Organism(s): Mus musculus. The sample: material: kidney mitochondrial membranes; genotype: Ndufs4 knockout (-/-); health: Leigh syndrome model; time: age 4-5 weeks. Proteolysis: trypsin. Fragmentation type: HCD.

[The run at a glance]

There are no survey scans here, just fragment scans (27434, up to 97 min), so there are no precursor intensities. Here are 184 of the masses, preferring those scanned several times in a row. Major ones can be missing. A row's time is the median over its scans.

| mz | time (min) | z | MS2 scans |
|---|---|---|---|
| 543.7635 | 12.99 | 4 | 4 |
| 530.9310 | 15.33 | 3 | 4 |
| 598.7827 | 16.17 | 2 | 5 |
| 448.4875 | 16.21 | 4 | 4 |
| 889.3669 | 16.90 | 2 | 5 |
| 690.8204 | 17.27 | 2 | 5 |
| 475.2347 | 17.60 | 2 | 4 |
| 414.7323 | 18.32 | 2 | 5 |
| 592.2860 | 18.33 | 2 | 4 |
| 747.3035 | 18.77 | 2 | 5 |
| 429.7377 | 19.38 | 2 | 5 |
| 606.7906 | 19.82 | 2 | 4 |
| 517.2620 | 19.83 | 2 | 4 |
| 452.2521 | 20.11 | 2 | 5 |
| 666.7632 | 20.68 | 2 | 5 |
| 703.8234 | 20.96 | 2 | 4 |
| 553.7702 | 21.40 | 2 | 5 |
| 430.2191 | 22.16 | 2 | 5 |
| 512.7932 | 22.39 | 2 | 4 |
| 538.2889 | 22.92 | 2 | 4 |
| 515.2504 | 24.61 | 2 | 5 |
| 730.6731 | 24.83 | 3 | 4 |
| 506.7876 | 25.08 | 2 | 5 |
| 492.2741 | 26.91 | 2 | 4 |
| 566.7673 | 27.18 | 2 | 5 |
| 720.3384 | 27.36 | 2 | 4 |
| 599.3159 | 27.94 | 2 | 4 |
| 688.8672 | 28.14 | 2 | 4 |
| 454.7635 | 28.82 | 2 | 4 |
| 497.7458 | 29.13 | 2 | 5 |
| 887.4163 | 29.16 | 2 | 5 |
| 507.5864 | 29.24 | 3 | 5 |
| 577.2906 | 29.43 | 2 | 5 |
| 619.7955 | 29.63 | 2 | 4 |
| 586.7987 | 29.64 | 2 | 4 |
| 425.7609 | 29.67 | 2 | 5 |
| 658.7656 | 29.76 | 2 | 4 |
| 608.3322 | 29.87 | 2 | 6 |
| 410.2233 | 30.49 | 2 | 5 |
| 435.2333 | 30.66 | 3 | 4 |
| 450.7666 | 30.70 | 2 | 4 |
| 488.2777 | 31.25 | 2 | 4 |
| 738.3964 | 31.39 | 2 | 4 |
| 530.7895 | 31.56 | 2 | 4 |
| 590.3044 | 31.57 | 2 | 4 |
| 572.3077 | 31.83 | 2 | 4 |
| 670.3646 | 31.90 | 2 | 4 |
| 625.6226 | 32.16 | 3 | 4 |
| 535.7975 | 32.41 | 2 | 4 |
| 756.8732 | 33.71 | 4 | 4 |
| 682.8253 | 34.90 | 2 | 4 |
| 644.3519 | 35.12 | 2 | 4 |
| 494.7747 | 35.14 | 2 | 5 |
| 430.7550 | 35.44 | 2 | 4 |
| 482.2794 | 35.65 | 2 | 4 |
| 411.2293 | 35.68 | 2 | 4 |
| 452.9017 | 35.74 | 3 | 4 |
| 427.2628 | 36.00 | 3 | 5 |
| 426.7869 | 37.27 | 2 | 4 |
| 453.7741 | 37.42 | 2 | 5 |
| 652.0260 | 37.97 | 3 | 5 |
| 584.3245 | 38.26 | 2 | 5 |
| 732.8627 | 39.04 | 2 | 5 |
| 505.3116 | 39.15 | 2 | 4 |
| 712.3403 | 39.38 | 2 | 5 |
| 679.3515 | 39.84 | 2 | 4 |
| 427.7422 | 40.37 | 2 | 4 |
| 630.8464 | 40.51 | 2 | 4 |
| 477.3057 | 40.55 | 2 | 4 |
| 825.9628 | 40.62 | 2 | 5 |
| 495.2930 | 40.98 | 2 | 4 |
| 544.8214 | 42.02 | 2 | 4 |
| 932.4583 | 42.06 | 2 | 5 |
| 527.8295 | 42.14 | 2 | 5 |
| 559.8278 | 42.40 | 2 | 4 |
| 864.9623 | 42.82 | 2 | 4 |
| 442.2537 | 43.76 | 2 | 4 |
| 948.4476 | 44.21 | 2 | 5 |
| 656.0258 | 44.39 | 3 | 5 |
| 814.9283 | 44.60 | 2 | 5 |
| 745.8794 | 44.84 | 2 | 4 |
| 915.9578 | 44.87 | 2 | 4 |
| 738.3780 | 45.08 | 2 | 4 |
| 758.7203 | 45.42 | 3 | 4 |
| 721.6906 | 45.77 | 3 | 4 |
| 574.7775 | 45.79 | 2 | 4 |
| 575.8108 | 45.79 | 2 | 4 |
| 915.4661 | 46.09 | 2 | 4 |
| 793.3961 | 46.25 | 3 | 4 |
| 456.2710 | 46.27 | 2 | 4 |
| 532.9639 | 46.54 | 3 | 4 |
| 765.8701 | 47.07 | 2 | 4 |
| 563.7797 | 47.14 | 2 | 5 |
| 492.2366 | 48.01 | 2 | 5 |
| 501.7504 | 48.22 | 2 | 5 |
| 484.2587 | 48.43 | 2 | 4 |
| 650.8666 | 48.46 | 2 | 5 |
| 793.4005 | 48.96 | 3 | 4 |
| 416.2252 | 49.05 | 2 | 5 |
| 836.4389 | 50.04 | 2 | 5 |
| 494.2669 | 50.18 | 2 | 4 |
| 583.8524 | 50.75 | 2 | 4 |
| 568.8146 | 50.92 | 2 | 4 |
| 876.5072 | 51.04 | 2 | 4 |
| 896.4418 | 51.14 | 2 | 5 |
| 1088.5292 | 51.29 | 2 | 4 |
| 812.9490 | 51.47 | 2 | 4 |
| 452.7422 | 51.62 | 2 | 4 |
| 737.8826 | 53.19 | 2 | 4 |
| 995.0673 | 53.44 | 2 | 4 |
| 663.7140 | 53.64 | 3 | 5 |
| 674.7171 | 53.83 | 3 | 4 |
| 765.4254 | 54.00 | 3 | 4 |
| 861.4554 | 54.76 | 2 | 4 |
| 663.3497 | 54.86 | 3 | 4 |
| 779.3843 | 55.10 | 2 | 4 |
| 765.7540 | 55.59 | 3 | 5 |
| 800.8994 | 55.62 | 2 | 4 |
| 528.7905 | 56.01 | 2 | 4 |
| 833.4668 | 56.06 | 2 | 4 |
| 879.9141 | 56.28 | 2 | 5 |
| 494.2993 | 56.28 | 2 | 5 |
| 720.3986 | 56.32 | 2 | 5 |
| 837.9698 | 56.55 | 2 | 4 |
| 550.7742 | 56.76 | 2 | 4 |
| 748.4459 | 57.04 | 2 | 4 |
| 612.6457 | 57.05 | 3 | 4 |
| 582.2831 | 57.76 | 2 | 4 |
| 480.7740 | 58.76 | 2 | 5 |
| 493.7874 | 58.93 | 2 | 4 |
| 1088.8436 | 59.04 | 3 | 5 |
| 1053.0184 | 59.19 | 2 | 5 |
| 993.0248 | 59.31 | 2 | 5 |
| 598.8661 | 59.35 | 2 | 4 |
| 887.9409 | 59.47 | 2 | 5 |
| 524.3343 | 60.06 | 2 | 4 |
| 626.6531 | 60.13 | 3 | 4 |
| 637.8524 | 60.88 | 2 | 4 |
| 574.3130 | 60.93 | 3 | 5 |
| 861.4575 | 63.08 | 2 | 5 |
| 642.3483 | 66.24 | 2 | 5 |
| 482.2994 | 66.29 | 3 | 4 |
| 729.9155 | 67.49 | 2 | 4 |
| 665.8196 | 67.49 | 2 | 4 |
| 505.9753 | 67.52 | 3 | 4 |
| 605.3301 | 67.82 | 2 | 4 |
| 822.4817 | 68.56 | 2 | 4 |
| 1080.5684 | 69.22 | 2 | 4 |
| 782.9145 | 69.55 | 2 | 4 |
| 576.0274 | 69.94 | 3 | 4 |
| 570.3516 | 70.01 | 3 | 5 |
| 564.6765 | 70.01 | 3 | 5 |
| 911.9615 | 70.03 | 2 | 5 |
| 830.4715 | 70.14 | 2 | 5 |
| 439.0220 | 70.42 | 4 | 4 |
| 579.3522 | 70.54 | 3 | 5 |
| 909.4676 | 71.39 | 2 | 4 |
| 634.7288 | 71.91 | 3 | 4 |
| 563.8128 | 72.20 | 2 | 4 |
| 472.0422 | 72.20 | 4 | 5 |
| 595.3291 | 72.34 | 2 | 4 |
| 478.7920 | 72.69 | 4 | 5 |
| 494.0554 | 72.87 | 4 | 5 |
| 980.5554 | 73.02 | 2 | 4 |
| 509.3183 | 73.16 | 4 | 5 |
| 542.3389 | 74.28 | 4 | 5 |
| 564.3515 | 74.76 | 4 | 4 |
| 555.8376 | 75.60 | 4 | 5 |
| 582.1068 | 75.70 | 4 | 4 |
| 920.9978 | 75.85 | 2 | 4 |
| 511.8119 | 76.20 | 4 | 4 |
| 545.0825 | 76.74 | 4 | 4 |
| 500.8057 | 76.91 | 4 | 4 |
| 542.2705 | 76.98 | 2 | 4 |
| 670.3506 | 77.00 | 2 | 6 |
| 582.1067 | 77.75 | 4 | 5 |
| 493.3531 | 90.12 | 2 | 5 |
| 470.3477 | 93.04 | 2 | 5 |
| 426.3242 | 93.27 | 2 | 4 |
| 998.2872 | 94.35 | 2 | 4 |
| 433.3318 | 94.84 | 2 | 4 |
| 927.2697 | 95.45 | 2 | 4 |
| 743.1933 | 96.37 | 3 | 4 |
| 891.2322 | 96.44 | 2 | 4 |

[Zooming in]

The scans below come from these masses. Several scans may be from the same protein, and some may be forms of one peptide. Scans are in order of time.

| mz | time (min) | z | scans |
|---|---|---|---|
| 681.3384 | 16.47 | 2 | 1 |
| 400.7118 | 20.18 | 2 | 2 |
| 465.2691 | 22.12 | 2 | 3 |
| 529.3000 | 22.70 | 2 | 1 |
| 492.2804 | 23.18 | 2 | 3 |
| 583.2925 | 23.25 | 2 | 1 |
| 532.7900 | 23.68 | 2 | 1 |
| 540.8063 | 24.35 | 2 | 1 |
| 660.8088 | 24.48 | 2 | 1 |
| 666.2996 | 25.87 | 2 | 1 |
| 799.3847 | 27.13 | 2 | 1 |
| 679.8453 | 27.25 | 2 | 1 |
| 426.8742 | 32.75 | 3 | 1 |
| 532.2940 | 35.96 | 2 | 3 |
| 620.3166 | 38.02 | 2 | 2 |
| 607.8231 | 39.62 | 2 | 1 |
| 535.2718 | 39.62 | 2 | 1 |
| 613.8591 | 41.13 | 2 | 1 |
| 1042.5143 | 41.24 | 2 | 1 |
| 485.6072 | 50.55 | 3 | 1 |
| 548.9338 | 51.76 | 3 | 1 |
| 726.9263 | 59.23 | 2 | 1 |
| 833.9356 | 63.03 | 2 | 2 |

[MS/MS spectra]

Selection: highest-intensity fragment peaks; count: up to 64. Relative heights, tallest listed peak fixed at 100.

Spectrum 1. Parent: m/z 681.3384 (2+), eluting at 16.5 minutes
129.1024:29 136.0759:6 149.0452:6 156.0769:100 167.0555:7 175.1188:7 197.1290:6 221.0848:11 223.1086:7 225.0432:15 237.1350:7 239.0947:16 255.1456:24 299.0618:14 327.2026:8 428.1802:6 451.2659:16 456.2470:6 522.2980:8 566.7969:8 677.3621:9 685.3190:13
Ion assignments:
m/z 156.0769: y1
m/z 197.1290: internal PV
m/z 237.1350: y2-H2O
m/z 255.1456: y2
m/z 327.2026: internal PTK
m/z 428.1802: b5
m/z 451.2659: y4
m/z 456.2470: internal PTKE
m/z 677.3621: y6
m/z 685.3190: b7
Suggested sequence: GGDPTKEPEPVVH, 99%

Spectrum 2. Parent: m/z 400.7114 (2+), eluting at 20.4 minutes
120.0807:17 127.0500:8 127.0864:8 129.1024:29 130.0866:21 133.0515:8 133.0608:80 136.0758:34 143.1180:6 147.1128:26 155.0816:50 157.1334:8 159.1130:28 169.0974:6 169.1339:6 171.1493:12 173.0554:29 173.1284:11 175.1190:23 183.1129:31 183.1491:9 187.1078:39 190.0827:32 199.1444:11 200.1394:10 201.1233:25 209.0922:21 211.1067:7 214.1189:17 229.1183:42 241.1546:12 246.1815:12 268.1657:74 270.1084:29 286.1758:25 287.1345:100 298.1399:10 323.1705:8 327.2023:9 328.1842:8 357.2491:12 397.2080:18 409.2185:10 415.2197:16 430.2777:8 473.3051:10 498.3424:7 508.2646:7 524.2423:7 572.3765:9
Ion assignments:
m/z 127.0864: internal PG-CO
m/z 133.0608: y1
m/z 155.0816: internal PG
m/z 159.1130: a2
m/z 169.0974: b2-H2O
m/z 171.1493: internal VV-CO
m/z 173.0554: y2-NH3
m/z 187.1078: b2
m/z 190.0827: y2
m/z 199.1444: internal VV
m/z 201.1233: internal VE-CO
m/z 211.1067: internal VE-H2O
m/z 229.1183: internal VE
m/z 268.1657: b3-H2O
m/z 270.1084: y3-NH3
m/z 286.1758: b3
m/z 287.1345: y3
m/z 328.1842: internal VVE
m/z 415.2197: internal SVVE
Suggested sequence: VSVVEPGN, 95%

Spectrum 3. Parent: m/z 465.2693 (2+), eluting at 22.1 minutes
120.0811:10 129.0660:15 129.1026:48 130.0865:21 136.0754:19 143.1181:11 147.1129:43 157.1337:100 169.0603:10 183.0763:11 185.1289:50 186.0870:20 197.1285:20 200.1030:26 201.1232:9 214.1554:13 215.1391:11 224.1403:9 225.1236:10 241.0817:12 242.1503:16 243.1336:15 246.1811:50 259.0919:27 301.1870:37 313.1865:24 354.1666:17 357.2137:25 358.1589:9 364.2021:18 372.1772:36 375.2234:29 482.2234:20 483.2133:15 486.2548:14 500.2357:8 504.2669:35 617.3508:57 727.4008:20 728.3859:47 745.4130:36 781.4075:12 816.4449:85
Ion assignments:
m/z 129.1026: y1-H2O
m/z 130.0865: y1-NH3
m/z 147.1129: y1
m/z 157.1337: a2
m/z 185.1289: b2
m/z 200.1030: internal AQ
m/z 214.1554: internal QL-CO
m/z 215.1391: internal LE-CO
m/z 225.1236: internal LE-H2O
m/z 241.0817: internal EE-H2O
m/z 242.1503: internal QL
m/z 243.1336: internal LE
m/z 246.1811: y2
m/z 259.0919: internal EE
m/z 313.1865: b3
m/z 354.1666: internal LEE-H2O
m/z 357.2137: y3-H2O
m/z 358.1589: internal EEV
m/z 364.2021: y6-H2O++
m/z 372.1772: internal LEE
m/z 375.2234: y3
m/z 486.2548: y4-H2O
m/z 500.2357: internal QLEE
m/z 504.2669: y4
m/z 617.3508: y5
m/z 727.4008: y6-H2O
m/z 728.3859: y6-NH3
m/z 745.4130: y6
m/z 816.4449: y7
Suggested sequence: IAQLEEVK, 99%

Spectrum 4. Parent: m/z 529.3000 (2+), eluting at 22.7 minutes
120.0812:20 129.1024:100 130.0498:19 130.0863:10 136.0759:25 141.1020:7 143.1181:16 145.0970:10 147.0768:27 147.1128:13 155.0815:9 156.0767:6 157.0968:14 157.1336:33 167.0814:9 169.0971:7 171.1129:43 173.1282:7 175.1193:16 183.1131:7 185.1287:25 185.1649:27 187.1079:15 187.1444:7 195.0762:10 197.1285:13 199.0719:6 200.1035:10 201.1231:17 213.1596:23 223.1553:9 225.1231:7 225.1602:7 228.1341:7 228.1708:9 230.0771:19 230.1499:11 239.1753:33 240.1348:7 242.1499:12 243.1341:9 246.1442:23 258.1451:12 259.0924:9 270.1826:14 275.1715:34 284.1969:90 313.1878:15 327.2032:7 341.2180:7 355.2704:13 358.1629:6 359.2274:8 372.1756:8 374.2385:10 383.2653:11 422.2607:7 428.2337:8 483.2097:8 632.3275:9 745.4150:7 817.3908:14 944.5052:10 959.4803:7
Against scan 3, the neutral mass is about 128.06 Da heavier. Recurring here: scan 3's b2 and b3. Shifted by that mass: that scan's y1 to 275.1715 (y2 here), y2 to 374.2385 (y3 here), y4 to 632.3275 (y5 here), y5 to 745.4150 (y6 here), y7 to 944.5052 (y8 here).
Ion assignments:
m/z 130.0498: y1-NH3
m/z 147.0768: y1
m/z 157.1336: a2
m/z 185.1287: b2
m/z 258.1451: y2-NH3
m/z 275.1715: y2
m/z 313.1878: b3
m/z 358.1629: internal EEV
m/z 372.1756: internal LEE
m/z 374.2385: y3
m/z 428.2337: y7-H2O++
m/z 632.3275: y5
m/z 745.4150: y6
m/z 944.5052: y8
Suggested sequence: IAQLEEVKQ, 99%

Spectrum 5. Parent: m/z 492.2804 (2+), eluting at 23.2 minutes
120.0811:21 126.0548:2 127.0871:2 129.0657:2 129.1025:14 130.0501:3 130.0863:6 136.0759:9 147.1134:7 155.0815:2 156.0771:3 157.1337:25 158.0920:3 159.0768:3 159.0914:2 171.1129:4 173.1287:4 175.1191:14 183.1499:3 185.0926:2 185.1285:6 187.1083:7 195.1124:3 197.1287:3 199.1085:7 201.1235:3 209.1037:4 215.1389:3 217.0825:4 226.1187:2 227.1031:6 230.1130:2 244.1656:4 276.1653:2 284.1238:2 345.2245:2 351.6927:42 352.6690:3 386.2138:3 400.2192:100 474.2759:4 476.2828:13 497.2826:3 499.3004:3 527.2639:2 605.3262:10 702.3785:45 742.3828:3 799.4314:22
Ion assignments:
m/z 157.1337: a2
m/z 158.0920: y1-NH3
m/z 173.1287: internal SL-CO
m/z 175.1191: y1
m/z 185.1285: b2
m/z 195.1124: internal PP
m/z 197.1287: internal LT-H2O
m/z 199.1085: internal PE-CO
m/z 201.1235: internal SL
m/z 215.1389: internal LT
m/z 217.0825: internal ES
m/z 227.1031: internal PE
m/z 276.1653: y2
m/z 351.6927: y6++
m/z 400.2192: y7++
m/z 476.2828: y4
m/z 605.3262: y5
m/z 702.3785: y6
m/z 799.4314: y7
Suggested sequence: AIPPESLTR, 99%

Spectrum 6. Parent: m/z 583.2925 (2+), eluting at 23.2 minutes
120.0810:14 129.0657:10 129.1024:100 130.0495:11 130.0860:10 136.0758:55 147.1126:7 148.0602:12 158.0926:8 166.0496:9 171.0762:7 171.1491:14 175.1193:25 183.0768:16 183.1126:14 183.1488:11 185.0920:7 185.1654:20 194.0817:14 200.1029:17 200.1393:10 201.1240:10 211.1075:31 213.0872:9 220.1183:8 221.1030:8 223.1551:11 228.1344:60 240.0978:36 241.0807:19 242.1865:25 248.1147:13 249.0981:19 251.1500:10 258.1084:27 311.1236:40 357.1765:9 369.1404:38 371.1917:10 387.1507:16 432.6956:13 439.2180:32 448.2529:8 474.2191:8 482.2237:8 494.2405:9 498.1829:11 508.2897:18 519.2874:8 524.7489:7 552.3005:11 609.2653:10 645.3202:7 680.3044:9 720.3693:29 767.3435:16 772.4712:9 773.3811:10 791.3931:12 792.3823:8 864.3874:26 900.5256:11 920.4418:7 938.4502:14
Ion assignments:
m/z 130.0495: y1-H2O
m/z 136.0758: immonium Y
m/z 148.0602: y1
m/z 200.1393: a2
m/z 211.1075: b2-NH3
m/z 228.1344: b2
m/z 311.1236: y2
m/z 357.1765: b3
m/z 369.1404: internal EQE-H2O
m/z 371.1917: internal QEL
m/z 387.1507: internal EQE
m/z 439.2180: y3
m/z 524.7489: y8-H2O++
m/z 552.3005: y4
m/z 791.3931: y6-H2O
m/z 792.3823: y6-NH3
m/z 920.4418: y7-H2O
m/z 938.4502: y7
Suggested sequence: VQEQELKYE, 99%

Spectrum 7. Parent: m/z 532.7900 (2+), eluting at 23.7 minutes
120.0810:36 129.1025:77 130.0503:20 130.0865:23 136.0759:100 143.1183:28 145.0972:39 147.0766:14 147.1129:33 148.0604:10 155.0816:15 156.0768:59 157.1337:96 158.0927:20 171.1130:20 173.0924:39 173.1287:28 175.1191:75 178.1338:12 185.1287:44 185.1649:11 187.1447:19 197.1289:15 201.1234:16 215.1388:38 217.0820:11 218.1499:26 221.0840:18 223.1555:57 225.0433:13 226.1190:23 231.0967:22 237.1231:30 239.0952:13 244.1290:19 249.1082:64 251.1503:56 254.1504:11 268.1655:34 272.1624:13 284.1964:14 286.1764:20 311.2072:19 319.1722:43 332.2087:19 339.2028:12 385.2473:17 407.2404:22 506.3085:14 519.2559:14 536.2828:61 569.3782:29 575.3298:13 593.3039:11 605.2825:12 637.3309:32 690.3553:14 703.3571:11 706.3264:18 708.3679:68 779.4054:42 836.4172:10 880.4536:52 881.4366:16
Ion assignments:
m/z 136.0759: immonium Y
m/z 157.1337: a2
m/z 158.0927: y1-NH3
m/z 175.1191: y1
m/z 185.1287: b2
m/z 226.1190: internal TAA-H2O
m/z 244.1290: internal TAA
m/z 268.1655: b3-H2O
m/z 286.1764: b3
m/z 319.1722: y5++
m/z 339.2028: b4-H2O
m/z 519.2559: y4-NH3
m/z 536.2828: y4
m/z 637.3309: y5
m/z 690.3553: y6-H2O
m/z 708.3679: y6
m/z 779.4054: y7
m/z 880.4536: y8
Suggested sequence: ALTAATPYTR, 99%

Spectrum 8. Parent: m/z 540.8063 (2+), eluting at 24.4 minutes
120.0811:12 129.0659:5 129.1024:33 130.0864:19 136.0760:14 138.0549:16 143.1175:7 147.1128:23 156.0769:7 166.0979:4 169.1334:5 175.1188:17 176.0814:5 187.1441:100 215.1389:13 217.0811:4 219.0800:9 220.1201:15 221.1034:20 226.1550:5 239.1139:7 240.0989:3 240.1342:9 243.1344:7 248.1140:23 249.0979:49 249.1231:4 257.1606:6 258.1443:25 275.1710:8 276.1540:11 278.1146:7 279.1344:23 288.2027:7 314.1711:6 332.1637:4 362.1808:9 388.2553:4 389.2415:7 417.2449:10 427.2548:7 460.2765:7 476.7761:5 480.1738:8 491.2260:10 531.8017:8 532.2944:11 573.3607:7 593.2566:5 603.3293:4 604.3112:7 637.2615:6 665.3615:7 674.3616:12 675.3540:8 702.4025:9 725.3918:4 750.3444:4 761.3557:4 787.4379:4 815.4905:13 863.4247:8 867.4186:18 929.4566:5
Ion assignments:
m/z 129.1024: y1-H2O
m/z 130.0864: y1-NH3
m/z 147.1128: y1
m/z 248.1140: b2-H2O
m/z 249.0979: b2-NH3
m/z 258.1443: y2-H2O
m/z 276.1540: y2
m/z 314.1711: internal ELA
m/z 362.1808: b3-NH3
m/z 389.2415: y3
m/z 427.2548: internal IELA
m/z 460.2765: y4
m/z 476.7761: y8++
m/z 491.2260: b4-NH3
m/z 531.8017: prec-H2O++
m/z 532.2944: prec-NH3++
m/z 573.3607: y5
m/z 603.3293: b5-H2O
m/z 604.3112: b5-NH3
m/z 674.3616: b6-H2O
m/z 702.4025: y6
m/z 815.4905: y7
Suggested sequence: QHIELALEK, 99%

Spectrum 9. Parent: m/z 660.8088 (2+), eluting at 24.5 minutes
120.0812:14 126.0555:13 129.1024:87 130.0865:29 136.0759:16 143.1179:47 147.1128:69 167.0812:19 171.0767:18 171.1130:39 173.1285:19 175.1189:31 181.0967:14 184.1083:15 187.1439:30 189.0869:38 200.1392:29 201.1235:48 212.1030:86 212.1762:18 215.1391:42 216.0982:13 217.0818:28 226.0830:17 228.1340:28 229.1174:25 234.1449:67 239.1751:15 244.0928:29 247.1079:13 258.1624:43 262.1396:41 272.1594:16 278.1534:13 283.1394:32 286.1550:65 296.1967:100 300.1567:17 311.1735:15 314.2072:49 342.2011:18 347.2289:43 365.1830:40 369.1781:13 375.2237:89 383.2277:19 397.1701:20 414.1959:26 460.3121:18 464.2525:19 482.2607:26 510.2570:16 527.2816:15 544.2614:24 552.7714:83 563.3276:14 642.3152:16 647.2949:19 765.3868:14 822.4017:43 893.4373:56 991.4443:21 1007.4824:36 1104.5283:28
Ion assignments:
m/z 129.1024: y1-H2O
m/z 130.0865: y1-NH3
m/z 147.1128: y1
m/z 189.0869: a2
m/z 216.0982: internal AGS
m/z 217.0818: b2
m/z 278.1534: y2
m/z 283.1394: internal PNA
m/z 365.1830: y3
m/z 464.2525: y4
m/z 544.2614: y11-NH3++
m/z 552.7714: y11++
m/z 563.3276: y5
m/z 765.3868: y7
m/z 822.4017: y8
m/z 893.4373: y9
m/z 1007.4824: y10
m/z 1104.5283: y11
Suggested sequence: SEPNAGSDVVSMK, 99%

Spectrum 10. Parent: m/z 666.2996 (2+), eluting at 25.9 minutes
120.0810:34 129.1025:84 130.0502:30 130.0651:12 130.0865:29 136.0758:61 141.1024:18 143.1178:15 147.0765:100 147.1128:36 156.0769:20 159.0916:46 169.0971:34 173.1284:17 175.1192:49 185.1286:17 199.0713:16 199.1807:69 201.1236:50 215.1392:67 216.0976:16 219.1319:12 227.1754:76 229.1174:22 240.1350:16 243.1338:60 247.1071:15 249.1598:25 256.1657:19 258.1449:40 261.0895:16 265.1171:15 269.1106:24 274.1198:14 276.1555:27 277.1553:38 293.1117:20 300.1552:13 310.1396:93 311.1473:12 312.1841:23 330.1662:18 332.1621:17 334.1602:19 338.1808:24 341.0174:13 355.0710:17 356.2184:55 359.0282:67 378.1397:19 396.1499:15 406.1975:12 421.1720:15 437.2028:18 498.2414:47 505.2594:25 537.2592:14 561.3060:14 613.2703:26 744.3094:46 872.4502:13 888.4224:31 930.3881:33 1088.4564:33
Ion assignments:
m/z 129.1025: y1-H2O
m/z 130.0865: y1-NH3
m/z 147.1128: y1
m/z 159.0916: immonium W
m/z 258.1449: y2-H2O
m/z 276.1555: y2
m/z 378.1397: b3-H2O
m/z 396.1499: b3
m/z 505.2594: y8-CH4SO++
m/z 537.2592: y8++
m/z 561.3060: y4
m/z 872.4502: y7-CH4SO
Suggested sequence: EEHM[+15.9949]IDWVEK, 85% / anything else, 15%

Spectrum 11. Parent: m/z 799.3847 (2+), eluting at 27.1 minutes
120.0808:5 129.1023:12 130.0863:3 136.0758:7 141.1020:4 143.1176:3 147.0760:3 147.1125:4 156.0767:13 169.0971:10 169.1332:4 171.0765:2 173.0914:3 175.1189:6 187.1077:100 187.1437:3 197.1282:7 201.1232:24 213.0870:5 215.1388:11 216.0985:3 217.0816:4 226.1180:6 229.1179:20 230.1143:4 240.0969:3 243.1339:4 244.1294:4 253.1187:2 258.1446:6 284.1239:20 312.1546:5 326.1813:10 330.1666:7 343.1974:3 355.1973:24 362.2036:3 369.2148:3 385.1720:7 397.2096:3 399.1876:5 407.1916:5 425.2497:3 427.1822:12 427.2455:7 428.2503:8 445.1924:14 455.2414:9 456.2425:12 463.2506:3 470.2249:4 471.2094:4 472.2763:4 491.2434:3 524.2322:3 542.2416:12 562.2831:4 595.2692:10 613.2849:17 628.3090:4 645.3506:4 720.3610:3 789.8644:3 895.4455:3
Ion assignments: none made
Suggested sequence: no confident match

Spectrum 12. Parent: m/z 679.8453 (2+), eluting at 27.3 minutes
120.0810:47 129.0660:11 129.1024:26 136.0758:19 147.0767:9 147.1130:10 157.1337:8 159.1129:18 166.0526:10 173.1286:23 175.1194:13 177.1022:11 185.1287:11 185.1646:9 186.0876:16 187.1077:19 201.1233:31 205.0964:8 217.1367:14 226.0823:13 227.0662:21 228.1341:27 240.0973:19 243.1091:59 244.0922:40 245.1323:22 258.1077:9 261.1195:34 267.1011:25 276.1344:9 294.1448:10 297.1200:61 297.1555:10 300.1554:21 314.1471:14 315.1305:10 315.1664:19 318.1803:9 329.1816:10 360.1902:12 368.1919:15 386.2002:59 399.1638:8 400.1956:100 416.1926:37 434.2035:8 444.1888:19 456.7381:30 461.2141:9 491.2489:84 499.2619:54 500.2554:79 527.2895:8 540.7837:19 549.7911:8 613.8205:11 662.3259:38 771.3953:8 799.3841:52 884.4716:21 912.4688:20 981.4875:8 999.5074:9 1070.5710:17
Ion assignments:
m/z 136.0758: immonium Y
m/z 159.1129: internal SV-CO
m/z 173.1286: internal IS-CO
m/z 187.1077: internal SV
m/z 201.1233: internal IS
m/z 228.1341: internal VQ
m/z 243.1091: y2-H2O
m/z 244.0922: y2-NH3
m/z 261.1195: y2
m/z 297.1555: internal SVQ-H2O
m/z 315.1664: internal SVQ
m/z 360.1902: y3
m/z 400.1956: b6++
m/z 456.7381: b7++
m/z 491.2489: b8-H2O++
m/z 499.2619: b4
m/z 500.2554: b8++
m/z 540.7837: b9-H2O++
m/z 549.7911: b9++
m/z 613.8205: b10++
m/z 662.3259: b5
m/z 771.3953: a6
m/z 799.3841: b6
m/z 884.4716: a7
m/z 912.4688: b7
m/z 981.4875: b8-H2O
m/z 999.5074: b8
Suggested sequence: NRLDYHISVQN, 99%

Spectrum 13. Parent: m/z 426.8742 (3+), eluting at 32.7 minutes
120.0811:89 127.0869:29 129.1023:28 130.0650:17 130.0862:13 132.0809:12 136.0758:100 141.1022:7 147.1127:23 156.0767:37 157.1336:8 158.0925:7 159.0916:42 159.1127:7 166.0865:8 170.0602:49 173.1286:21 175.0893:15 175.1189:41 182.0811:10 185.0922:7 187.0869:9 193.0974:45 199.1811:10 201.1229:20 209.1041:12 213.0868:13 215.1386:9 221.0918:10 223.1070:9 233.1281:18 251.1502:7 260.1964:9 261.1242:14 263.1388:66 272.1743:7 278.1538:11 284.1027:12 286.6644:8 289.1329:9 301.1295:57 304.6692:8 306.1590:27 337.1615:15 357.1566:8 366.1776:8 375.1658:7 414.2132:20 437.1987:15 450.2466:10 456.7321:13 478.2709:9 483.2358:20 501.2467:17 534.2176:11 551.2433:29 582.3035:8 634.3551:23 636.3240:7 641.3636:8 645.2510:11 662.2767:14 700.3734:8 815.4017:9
Ion assignments:
m/z 136.0758: immonium Y
m/z 158.0925: y1-NH3
m/z 175.1189: y1
m/z 289.1329: y2-NH3
m/z 301.1295: b2
m/z 306.1590: y2
m/z 414.2132: b3
m/z 437.1987: y3
m/z 483.2358: b4-H2O
m/z 501.2467: b4
m/z 534.2176: y4-NH3
m/z 551.2433: y4
m/z 582.3035: b5-H2O
m/z 662.2767: y5-NH3
Suggested sequence: YHISVQNMMR, 99%

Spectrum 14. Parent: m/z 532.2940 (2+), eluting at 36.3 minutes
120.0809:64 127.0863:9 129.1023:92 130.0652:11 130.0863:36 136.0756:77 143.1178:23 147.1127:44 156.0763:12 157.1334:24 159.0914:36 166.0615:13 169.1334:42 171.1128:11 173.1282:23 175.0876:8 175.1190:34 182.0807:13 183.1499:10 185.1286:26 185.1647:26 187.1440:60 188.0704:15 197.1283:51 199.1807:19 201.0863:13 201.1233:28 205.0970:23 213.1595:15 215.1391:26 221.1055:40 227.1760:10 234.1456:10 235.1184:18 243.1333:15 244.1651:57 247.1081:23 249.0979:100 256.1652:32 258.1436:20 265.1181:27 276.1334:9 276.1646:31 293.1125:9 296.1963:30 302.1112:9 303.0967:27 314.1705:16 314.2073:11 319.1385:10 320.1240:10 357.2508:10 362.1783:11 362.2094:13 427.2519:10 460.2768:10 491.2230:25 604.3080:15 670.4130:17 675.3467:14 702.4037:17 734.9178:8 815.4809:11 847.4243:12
Relative to scan 8, this peptide measures about 17.02 Da lighter. The peaks in common include that scan's y1, y4, y6 and y7.
Ion assignments:
m/z 129.1023: y1-H2O
m/z 130.0863: y1-NH3
m/z 147.1127: y1
m/z 221.1055: a2
m/z 249.0979: b2
m/z 258.1436: y2-H2O
m/z 314.1705: internal ELA
m/z 362.1783: b3
m/z 427.2519: internal IELA
m/z 460.2768: y4
m/z 491.2230: b4
m/z 604.3080: b5
m/z 675.3467: b6
m/z 702.4037: y6
m/z 815.4809: y7
Suggested sequence: [-17.0265]-QHIELALEK, 99%

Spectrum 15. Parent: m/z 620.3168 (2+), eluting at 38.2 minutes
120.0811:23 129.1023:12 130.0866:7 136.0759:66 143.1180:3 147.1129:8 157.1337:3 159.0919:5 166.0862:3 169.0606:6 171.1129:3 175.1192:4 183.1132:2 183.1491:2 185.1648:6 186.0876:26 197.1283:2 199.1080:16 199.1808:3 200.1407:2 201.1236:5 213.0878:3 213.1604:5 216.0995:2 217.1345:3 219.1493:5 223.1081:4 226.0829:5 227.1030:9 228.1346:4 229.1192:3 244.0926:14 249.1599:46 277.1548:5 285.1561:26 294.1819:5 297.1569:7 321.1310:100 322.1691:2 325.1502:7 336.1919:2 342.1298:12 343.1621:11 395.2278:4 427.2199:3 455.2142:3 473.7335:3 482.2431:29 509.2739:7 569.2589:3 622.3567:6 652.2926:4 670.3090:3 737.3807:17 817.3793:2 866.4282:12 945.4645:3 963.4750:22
Ion assignments:
m/z 120.0811: immonium F
m/z 129.1023: y1-H2O
m/z 130.0866: y1-NH3
m/z 136.0759: immonium Y
m/z 147.1129: y1
m/z 199.1080: internal PE-CO
m/z 200.1407: internal IN-CO
m/z 201.1236: internal DI-CO
m/z 216.0995: internal NT
m/z 227.1030: internal PE
m/z 228.1346: internal IN
m/z 229.1192: internal DI
m/z 249.1599: a2
m/z 277.1548: b2
m/z 294.1819: y2
m/z 342.1298: internal PED
m/z 343.1621: internal DIN
m/z 395.2278: y3
m/z 455.2142: internal PEDI
m/z 473.7335: y8-NH3++
m/z 482.2431: y8++
m/z 509.2739: y4
m/z 569.2589: internal PEDIN
m/z 622.3567: y5
m/z 670.3090: internal PEDINT
m/z 737.3807: y6
m/z 866.4282: y7
m/z 945.4645: y8-H2O
m/z 963.4750: y8
Suggested sequence: LYPEDINTFK, 99%

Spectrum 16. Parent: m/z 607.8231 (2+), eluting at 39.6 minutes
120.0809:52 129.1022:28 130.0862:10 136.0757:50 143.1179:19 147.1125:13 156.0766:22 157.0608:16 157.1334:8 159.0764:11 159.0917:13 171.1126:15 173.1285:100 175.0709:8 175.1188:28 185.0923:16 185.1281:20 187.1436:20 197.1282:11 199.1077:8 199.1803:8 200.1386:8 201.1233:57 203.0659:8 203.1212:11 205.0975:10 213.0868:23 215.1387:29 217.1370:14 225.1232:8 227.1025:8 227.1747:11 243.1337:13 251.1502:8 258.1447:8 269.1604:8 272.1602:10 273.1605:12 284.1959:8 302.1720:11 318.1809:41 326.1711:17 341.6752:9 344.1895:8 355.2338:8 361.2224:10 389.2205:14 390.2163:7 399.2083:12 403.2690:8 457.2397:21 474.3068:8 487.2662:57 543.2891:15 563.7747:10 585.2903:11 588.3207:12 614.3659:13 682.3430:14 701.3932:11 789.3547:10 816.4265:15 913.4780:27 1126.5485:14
Ion assignments:
m/z 129.1022: y1-H2O
m/z 130.0862: y1-NH3
m/z 147.1125: y1
m/z 159.0917: immonium W
m/z 173.1285: a2
m/z 201.1233: b2
m/z 302.1720: b3
m/z 326.1711: internal PDI
m/z 390.2163: y3
m/z 457.2397: y8++
m/z 487.2662: y4
m/z 588.3207: y5
m/z 701.3932: y6
m/z 816.4265: y7
m/z 913.4780: y8
Suggested sequence: SITPDITPGWK, 99%

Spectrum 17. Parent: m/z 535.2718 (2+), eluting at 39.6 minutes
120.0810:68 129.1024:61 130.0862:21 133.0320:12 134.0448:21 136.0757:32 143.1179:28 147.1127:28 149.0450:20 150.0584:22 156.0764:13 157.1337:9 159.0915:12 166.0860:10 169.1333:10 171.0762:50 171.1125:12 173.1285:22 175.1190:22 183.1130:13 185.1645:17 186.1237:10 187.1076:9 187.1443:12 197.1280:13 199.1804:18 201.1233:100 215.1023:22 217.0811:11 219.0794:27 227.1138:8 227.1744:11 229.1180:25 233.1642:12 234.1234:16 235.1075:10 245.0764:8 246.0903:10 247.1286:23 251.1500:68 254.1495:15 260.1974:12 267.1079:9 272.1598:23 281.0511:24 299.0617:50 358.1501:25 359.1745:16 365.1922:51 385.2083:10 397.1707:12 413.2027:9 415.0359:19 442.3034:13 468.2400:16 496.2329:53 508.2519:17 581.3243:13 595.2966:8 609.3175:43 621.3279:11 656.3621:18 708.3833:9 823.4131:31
Ion assignments:
m/z 134.0448: y1
m/z 229.1180: y2-H2O
m/z 247.1286: y2
m/z 251.1500: b2
m/z 359.1745: internal NMI
m/z 365.1922: b3
m/z 468.2400: a4
m/z 496.2329: b4
m/z 581.3243: a5
m/z 609.3175: b5
m/z 708.3833: b6
m/z 823.4131: b7
Suggested sequence: LHNMIVDLD, 99%

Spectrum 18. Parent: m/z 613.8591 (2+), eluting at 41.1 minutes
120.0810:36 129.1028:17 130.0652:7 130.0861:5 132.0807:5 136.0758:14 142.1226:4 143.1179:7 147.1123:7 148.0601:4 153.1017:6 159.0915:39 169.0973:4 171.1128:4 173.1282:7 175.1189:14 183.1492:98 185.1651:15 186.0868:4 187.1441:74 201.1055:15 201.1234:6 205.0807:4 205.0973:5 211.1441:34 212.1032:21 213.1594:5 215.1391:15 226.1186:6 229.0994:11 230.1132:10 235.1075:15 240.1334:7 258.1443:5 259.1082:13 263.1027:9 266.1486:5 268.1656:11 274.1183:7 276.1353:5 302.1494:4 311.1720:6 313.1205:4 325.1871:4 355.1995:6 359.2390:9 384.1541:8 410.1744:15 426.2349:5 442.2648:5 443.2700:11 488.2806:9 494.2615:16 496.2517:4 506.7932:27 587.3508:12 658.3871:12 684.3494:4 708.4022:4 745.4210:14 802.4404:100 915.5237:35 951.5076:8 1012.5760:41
Ion assignments:
m/z 175.1189: y1
m/z 187.1441: a2
m/z 215.1391: b2
m/z 240.1334: internal LGS-H2O
m/z 258.1443: internal LGS
m/z 268.1656: internal PLG
m/z 355.1995: internal PLGS
m/z 359.2390: y3
m/z 426.2349: internal PLGSA
m/z 488.2806: y4
m/z 506.7932: y10++
m/z 587.3508: y5
m/z 658.3871: y6
m/z 745.4210: y7
m/z 802.4404: y8
m/z 915.5237: y9
m/z 1012.5760: y10
Suggested sequence: TIPLGSAVEAIR, 99%

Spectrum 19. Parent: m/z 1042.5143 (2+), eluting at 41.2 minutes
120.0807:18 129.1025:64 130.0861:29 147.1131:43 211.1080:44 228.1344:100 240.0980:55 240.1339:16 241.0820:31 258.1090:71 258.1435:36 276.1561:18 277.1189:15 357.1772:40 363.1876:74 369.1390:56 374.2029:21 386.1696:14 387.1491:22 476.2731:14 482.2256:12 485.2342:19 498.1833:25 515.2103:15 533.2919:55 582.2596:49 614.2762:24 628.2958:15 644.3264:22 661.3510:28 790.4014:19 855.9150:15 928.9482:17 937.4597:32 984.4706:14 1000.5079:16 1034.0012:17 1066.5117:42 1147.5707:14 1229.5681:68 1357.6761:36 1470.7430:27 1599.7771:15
Against scan 6, this peptide measures about 918.44 Da heavier. The peaks in common include scan 6's b2 and b3. Shifted by that mass: scan 6's y1 to 1066.5117 (y9 here), y2 to 1229.5681 (y10 here), y3 to 1357.6761 (y11 here), y4 to 1470.7430 (y12 here).
Ion assignments:
m/z 120.0807: immonium F
m/z 129.1025: y1-H2O
m/z 130.0861: y1-NH3
m/z 147.1131: y1
m/z 211.1080: b2-NH3
m/z 228.1344: b2
m/z 240.0980: internal QE-H2O
m/z 258.1090: internal QE
m/z 258.1435: y2-H2O
m/z 276.1561: y2
m/z 277.1189: internal EF
m/z 357.1772: b3
m/z 363.1876: y3
m/z 369.1390: internal EQE-H2O
m/z 386.1696: internal QEQ
m/z 387.1491: internal EQE
m/z 476.2731: y4
m/z 485.2342: b4
m/z 515.2103: internal QEQE
m/z 533.2919: y5
m/z 614.2762: b5
m/z 644.3264: y6-NH3
m/z 661.3510: y6
m/z 790.4014: y7
m/z 855.9150: y14-NH3++
m/z 928.9482: y15++
m/z 937.4597: y8
m/z 984.4706: y16-NH3++
m/z 1000.5079: b8-H2O
m/z 1034.0012: prec-NH3++
m/z 1066.5117: y9
m/z 1147.5707: b9
m/z 1229.5681: y10
m/z 1357.6761: y11
m/z 1470.7430: y12
m/z 1599.7771: y13
Suggested sequence: VQEQELKYEFEQGLSEK, 99%

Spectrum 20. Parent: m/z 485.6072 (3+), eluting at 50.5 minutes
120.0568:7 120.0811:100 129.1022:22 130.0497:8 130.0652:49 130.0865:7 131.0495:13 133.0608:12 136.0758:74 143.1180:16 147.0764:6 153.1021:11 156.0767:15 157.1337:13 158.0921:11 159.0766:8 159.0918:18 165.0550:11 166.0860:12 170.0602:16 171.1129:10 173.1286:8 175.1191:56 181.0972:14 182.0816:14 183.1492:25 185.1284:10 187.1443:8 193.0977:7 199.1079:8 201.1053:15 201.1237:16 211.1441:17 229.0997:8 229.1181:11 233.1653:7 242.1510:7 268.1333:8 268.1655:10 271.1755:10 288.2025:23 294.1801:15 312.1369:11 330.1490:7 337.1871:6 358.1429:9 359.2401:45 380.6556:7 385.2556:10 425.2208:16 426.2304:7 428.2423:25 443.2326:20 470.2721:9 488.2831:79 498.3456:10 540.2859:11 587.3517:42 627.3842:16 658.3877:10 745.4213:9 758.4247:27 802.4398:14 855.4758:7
Compared with scan 18, this peptide measures about 228.10 Da heavier. The peaks in common include scan 18's y1, y3, y4, y5, y6, y7 and y8. Shifted by that mass: scan 18's b2 to 443.2326 (b4 here).
Ion assignments:
m/z 158.0921: y1-NH3
m/z 175.1191: y1
m/z 201.1053: a2
m/z 229.0997: b2
m/z 268.1655: internal PLG
m/z 271.1755: y2-NH3
m/z 288.2025: y2
m/z 294.1801: y5++
m/z 312.1369: b3-H2O
m/z 330.1490: b3
m/z 359.2401: y3
m/z 425.2208: b4-H2O
m/z 443.2326: b4
m/z 470.2721: y4-H2O
m/z 488.2831: y4
m/z 540.2859: b5
m/z 587.3517: y5
m/z 658.3877: y6
m/z 745.4213: y7
m/z 802.4398: y8
Suggested sequence: MPTIPLGSAVEAIR, 99%

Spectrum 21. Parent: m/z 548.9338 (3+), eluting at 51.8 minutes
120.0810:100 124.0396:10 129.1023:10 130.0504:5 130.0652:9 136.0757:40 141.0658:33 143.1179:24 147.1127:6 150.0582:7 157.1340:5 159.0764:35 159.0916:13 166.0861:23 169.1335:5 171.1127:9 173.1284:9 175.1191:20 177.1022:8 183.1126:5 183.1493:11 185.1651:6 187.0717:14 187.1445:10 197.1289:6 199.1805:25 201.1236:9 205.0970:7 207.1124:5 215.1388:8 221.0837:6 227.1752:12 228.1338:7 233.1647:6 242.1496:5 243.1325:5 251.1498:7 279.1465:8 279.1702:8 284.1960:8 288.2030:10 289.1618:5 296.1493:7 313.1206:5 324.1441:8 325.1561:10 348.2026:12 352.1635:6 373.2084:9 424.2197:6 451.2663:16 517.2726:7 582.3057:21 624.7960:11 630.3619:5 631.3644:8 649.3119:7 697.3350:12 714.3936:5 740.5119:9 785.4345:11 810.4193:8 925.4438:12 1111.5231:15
Ion assignments:
m/z 136.0757: immonium Y
m/z 159.0764: a2
m/z 159.0916: immonium W
m/z 175.1191: y1
m/z 187.0717: b2
m/z 288.2030: y2
m/z 348.2026: internal PIH
m/z 451.2663: y3
m/z 582.3057: y4
m/z 624.7960: y9++
m/z 649.3119: internal PIHWD
m/z 697.3350: y5
m/z 810.4193: y6
m/z 925.4438: y7
m/z 1111.5231: y8
Suggested sequence: GEPIHWDLDMYIR, 99%

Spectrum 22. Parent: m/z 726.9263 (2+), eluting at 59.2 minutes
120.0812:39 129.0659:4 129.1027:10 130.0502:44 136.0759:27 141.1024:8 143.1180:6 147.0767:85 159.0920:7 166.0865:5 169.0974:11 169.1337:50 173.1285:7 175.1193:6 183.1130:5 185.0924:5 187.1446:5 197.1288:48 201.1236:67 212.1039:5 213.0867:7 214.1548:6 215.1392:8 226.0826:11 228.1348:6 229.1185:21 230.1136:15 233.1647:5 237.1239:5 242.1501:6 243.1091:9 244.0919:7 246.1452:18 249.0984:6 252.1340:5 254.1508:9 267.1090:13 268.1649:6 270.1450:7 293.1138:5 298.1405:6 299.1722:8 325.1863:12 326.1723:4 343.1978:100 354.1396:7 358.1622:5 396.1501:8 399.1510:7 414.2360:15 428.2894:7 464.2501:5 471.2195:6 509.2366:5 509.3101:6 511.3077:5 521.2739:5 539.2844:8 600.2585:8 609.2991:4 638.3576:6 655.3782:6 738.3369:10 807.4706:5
Ion assignments:
m/z 129.0659: y1-H2O
m/z 130.0502: y1-NH3
m/z 147.0767: y1
m/z 214.1548: a2
m/z 228.1348: y2-H2O
m/z 229.1185: y2-NH3
m/z 242.1501: b2
m/z 246.1452: y2
m/z 252.1340: internal TAP-H2O
m/z 268.1649: internal APV
m/z 270.1450: internal TAP
m/z 299.1722: b3
m/z 325.1863: y3-H2O
m/z 326.1723: y3-NH3
m/z 343.1978: y3
m/z 414.2360: y4
m/z 539.2844: b6-NH3
m/z 638.3576: b7-NH3
m/z 655.3782: b7
m/z 807.4706: b9-H2O
Suggested sequence: QLGSLGVLGITAPVQ, 98%

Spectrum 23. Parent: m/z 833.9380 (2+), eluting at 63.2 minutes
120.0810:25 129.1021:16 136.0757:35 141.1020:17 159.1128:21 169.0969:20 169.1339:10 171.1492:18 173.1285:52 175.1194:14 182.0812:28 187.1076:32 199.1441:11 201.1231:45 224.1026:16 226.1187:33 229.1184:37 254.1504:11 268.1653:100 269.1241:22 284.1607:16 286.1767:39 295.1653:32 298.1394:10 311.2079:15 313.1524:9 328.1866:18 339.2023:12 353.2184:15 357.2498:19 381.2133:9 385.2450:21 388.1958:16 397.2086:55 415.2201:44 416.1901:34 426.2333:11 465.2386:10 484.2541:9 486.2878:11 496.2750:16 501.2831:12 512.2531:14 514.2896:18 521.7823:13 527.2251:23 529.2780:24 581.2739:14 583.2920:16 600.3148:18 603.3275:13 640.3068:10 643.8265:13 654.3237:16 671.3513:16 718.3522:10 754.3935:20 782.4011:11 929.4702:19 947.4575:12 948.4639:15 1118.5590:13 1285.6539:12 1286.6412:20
Ion assignments:
m/z 120.0810: immonium F
m/z 136.0757: immonium Y
m/z 159.1128: a2
m/z 169.0969: b2-H2O
m/z 182.0812: y1
m/z 187.1076: b2
m/z 268.1653: b3-H2O
m/z 269.1241: internal PGN
m/z 286.1767: b3
m/z 295.1653: y2
m/z 328.1866: internal VVE
m/z 357.2498: a4
m/z 385.2450: b4
m/z 415.2201: internal SVVE
m/z 416.1901: internal PGNF
m/z 465.2386: y4-H2O
m/z 496.2750: b5-H2O
m/z 514.2896: b5
m/z 529.2780: internal PGNFI
m/z 600.3148: internal PGNFIA
m/z 782.4011: b8
m/z 929.4702: b9
Suggested sequence: VSVVEPGNFIAATSLY, 99%

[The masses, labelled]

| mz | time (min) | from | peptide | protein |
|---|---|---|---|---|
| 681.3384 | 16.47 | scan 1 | GGDPTKEPEPVVH | Ndufb8 |
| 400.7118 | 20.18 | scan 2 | VSVVEPGN | Bdh1 |
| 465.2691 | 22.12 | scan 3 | IAQLEEVK | Atp5pb |
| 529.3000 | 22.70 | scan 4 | IAQLEEVKQ | Atp5pb |
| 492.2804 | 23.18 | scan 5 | AIPPESLTR | Immt |
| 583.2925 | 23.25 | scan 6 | VQEQELKYE | Immt |
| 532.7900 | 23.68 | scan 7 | ALTAATPYTR | Bdh1 |
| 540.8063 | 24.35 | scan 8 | QHIELALEK | Immt |
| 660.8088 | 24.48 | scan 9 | SEPNAGSDVVSMK | Ivd |
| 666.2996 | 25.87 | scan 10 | EEHM[+15.9949]IDWVEK | Atp5pb |
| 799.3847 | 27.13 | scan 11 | unassigned | - |
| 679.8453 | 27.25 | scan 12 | NRLDYHISVQN | Atp5pb |
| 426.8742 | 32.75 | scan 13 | YHISVQNMMR | Atp5pb |
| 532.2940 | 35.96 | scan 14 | [-17.0265]-QHIELALEK | Immt |
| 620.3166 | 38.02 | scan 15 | LYPEDINTFK | Immt |
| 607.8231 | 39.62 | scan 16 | SITPDITPGWK | Immt |
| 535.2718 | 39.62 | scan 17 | LHNMIVDLD | Immt |
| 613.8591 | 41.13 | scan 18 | TIPLGSAVEAIR | Immt |
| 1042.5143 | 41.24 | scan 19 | VQEQELKYEFEQGLSEK | Immt |
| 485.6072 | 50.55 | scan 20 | MPTIPLGSAVEAIR | Immt |
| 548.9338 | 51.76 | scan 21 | GEPIHWDLDMYIR | Ndufb8 |
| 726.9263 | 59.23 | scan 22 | QLGSLGVLGITAPVQ | Ivd |
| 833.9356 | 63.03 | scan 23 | VSVVEPGNFIAATSLY | Bdh1 |

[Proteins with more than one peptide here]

- Scans 1 and 21: 2 peptides of NADH dehydrogenase [ubiquinone] 1 beta subcomplex subunit 8, mitochondrial (Ndufb8, Q9D6J5). These scans cover residues 102-114 and 171-183 of its 186 residues.
- Scans 2, 7 and 23: 3 peptides of D-beta-hydroxybutyrate dehydrogenase, mitochondrial (Bdh1, Q80XN0). These scans cover residues 233-248 and 305-314 of its 343 residues.
- Scans 3, 4, 10, 12 and 13: 5 peptides of ATP synthase peripheral stalk subunit b, mitochondrial (Atp5pb, Q9CQQ7). These scans cover residues 132-140, 195-208 and 212-221 of its 256 residues.
- Scans 5, 6, 8, 14, 15, 16, 17, 18, 19 and 20: 9 peptides of MICOS complex subunit Mic60 (Immt, Q8CAQ8). These scans cover residues 330-338, 374-384, 427-435, 499-515, 586-599, 614-622 and 679-688 of its 757 residues.
- Scans 9 and 22: 2 peptides of Isovaleryl-CoA dehydrogenase, mitochondrial (Ivd, Q9JHI5). These scans cover residues 84-98 and 166-178 of its 424 residues.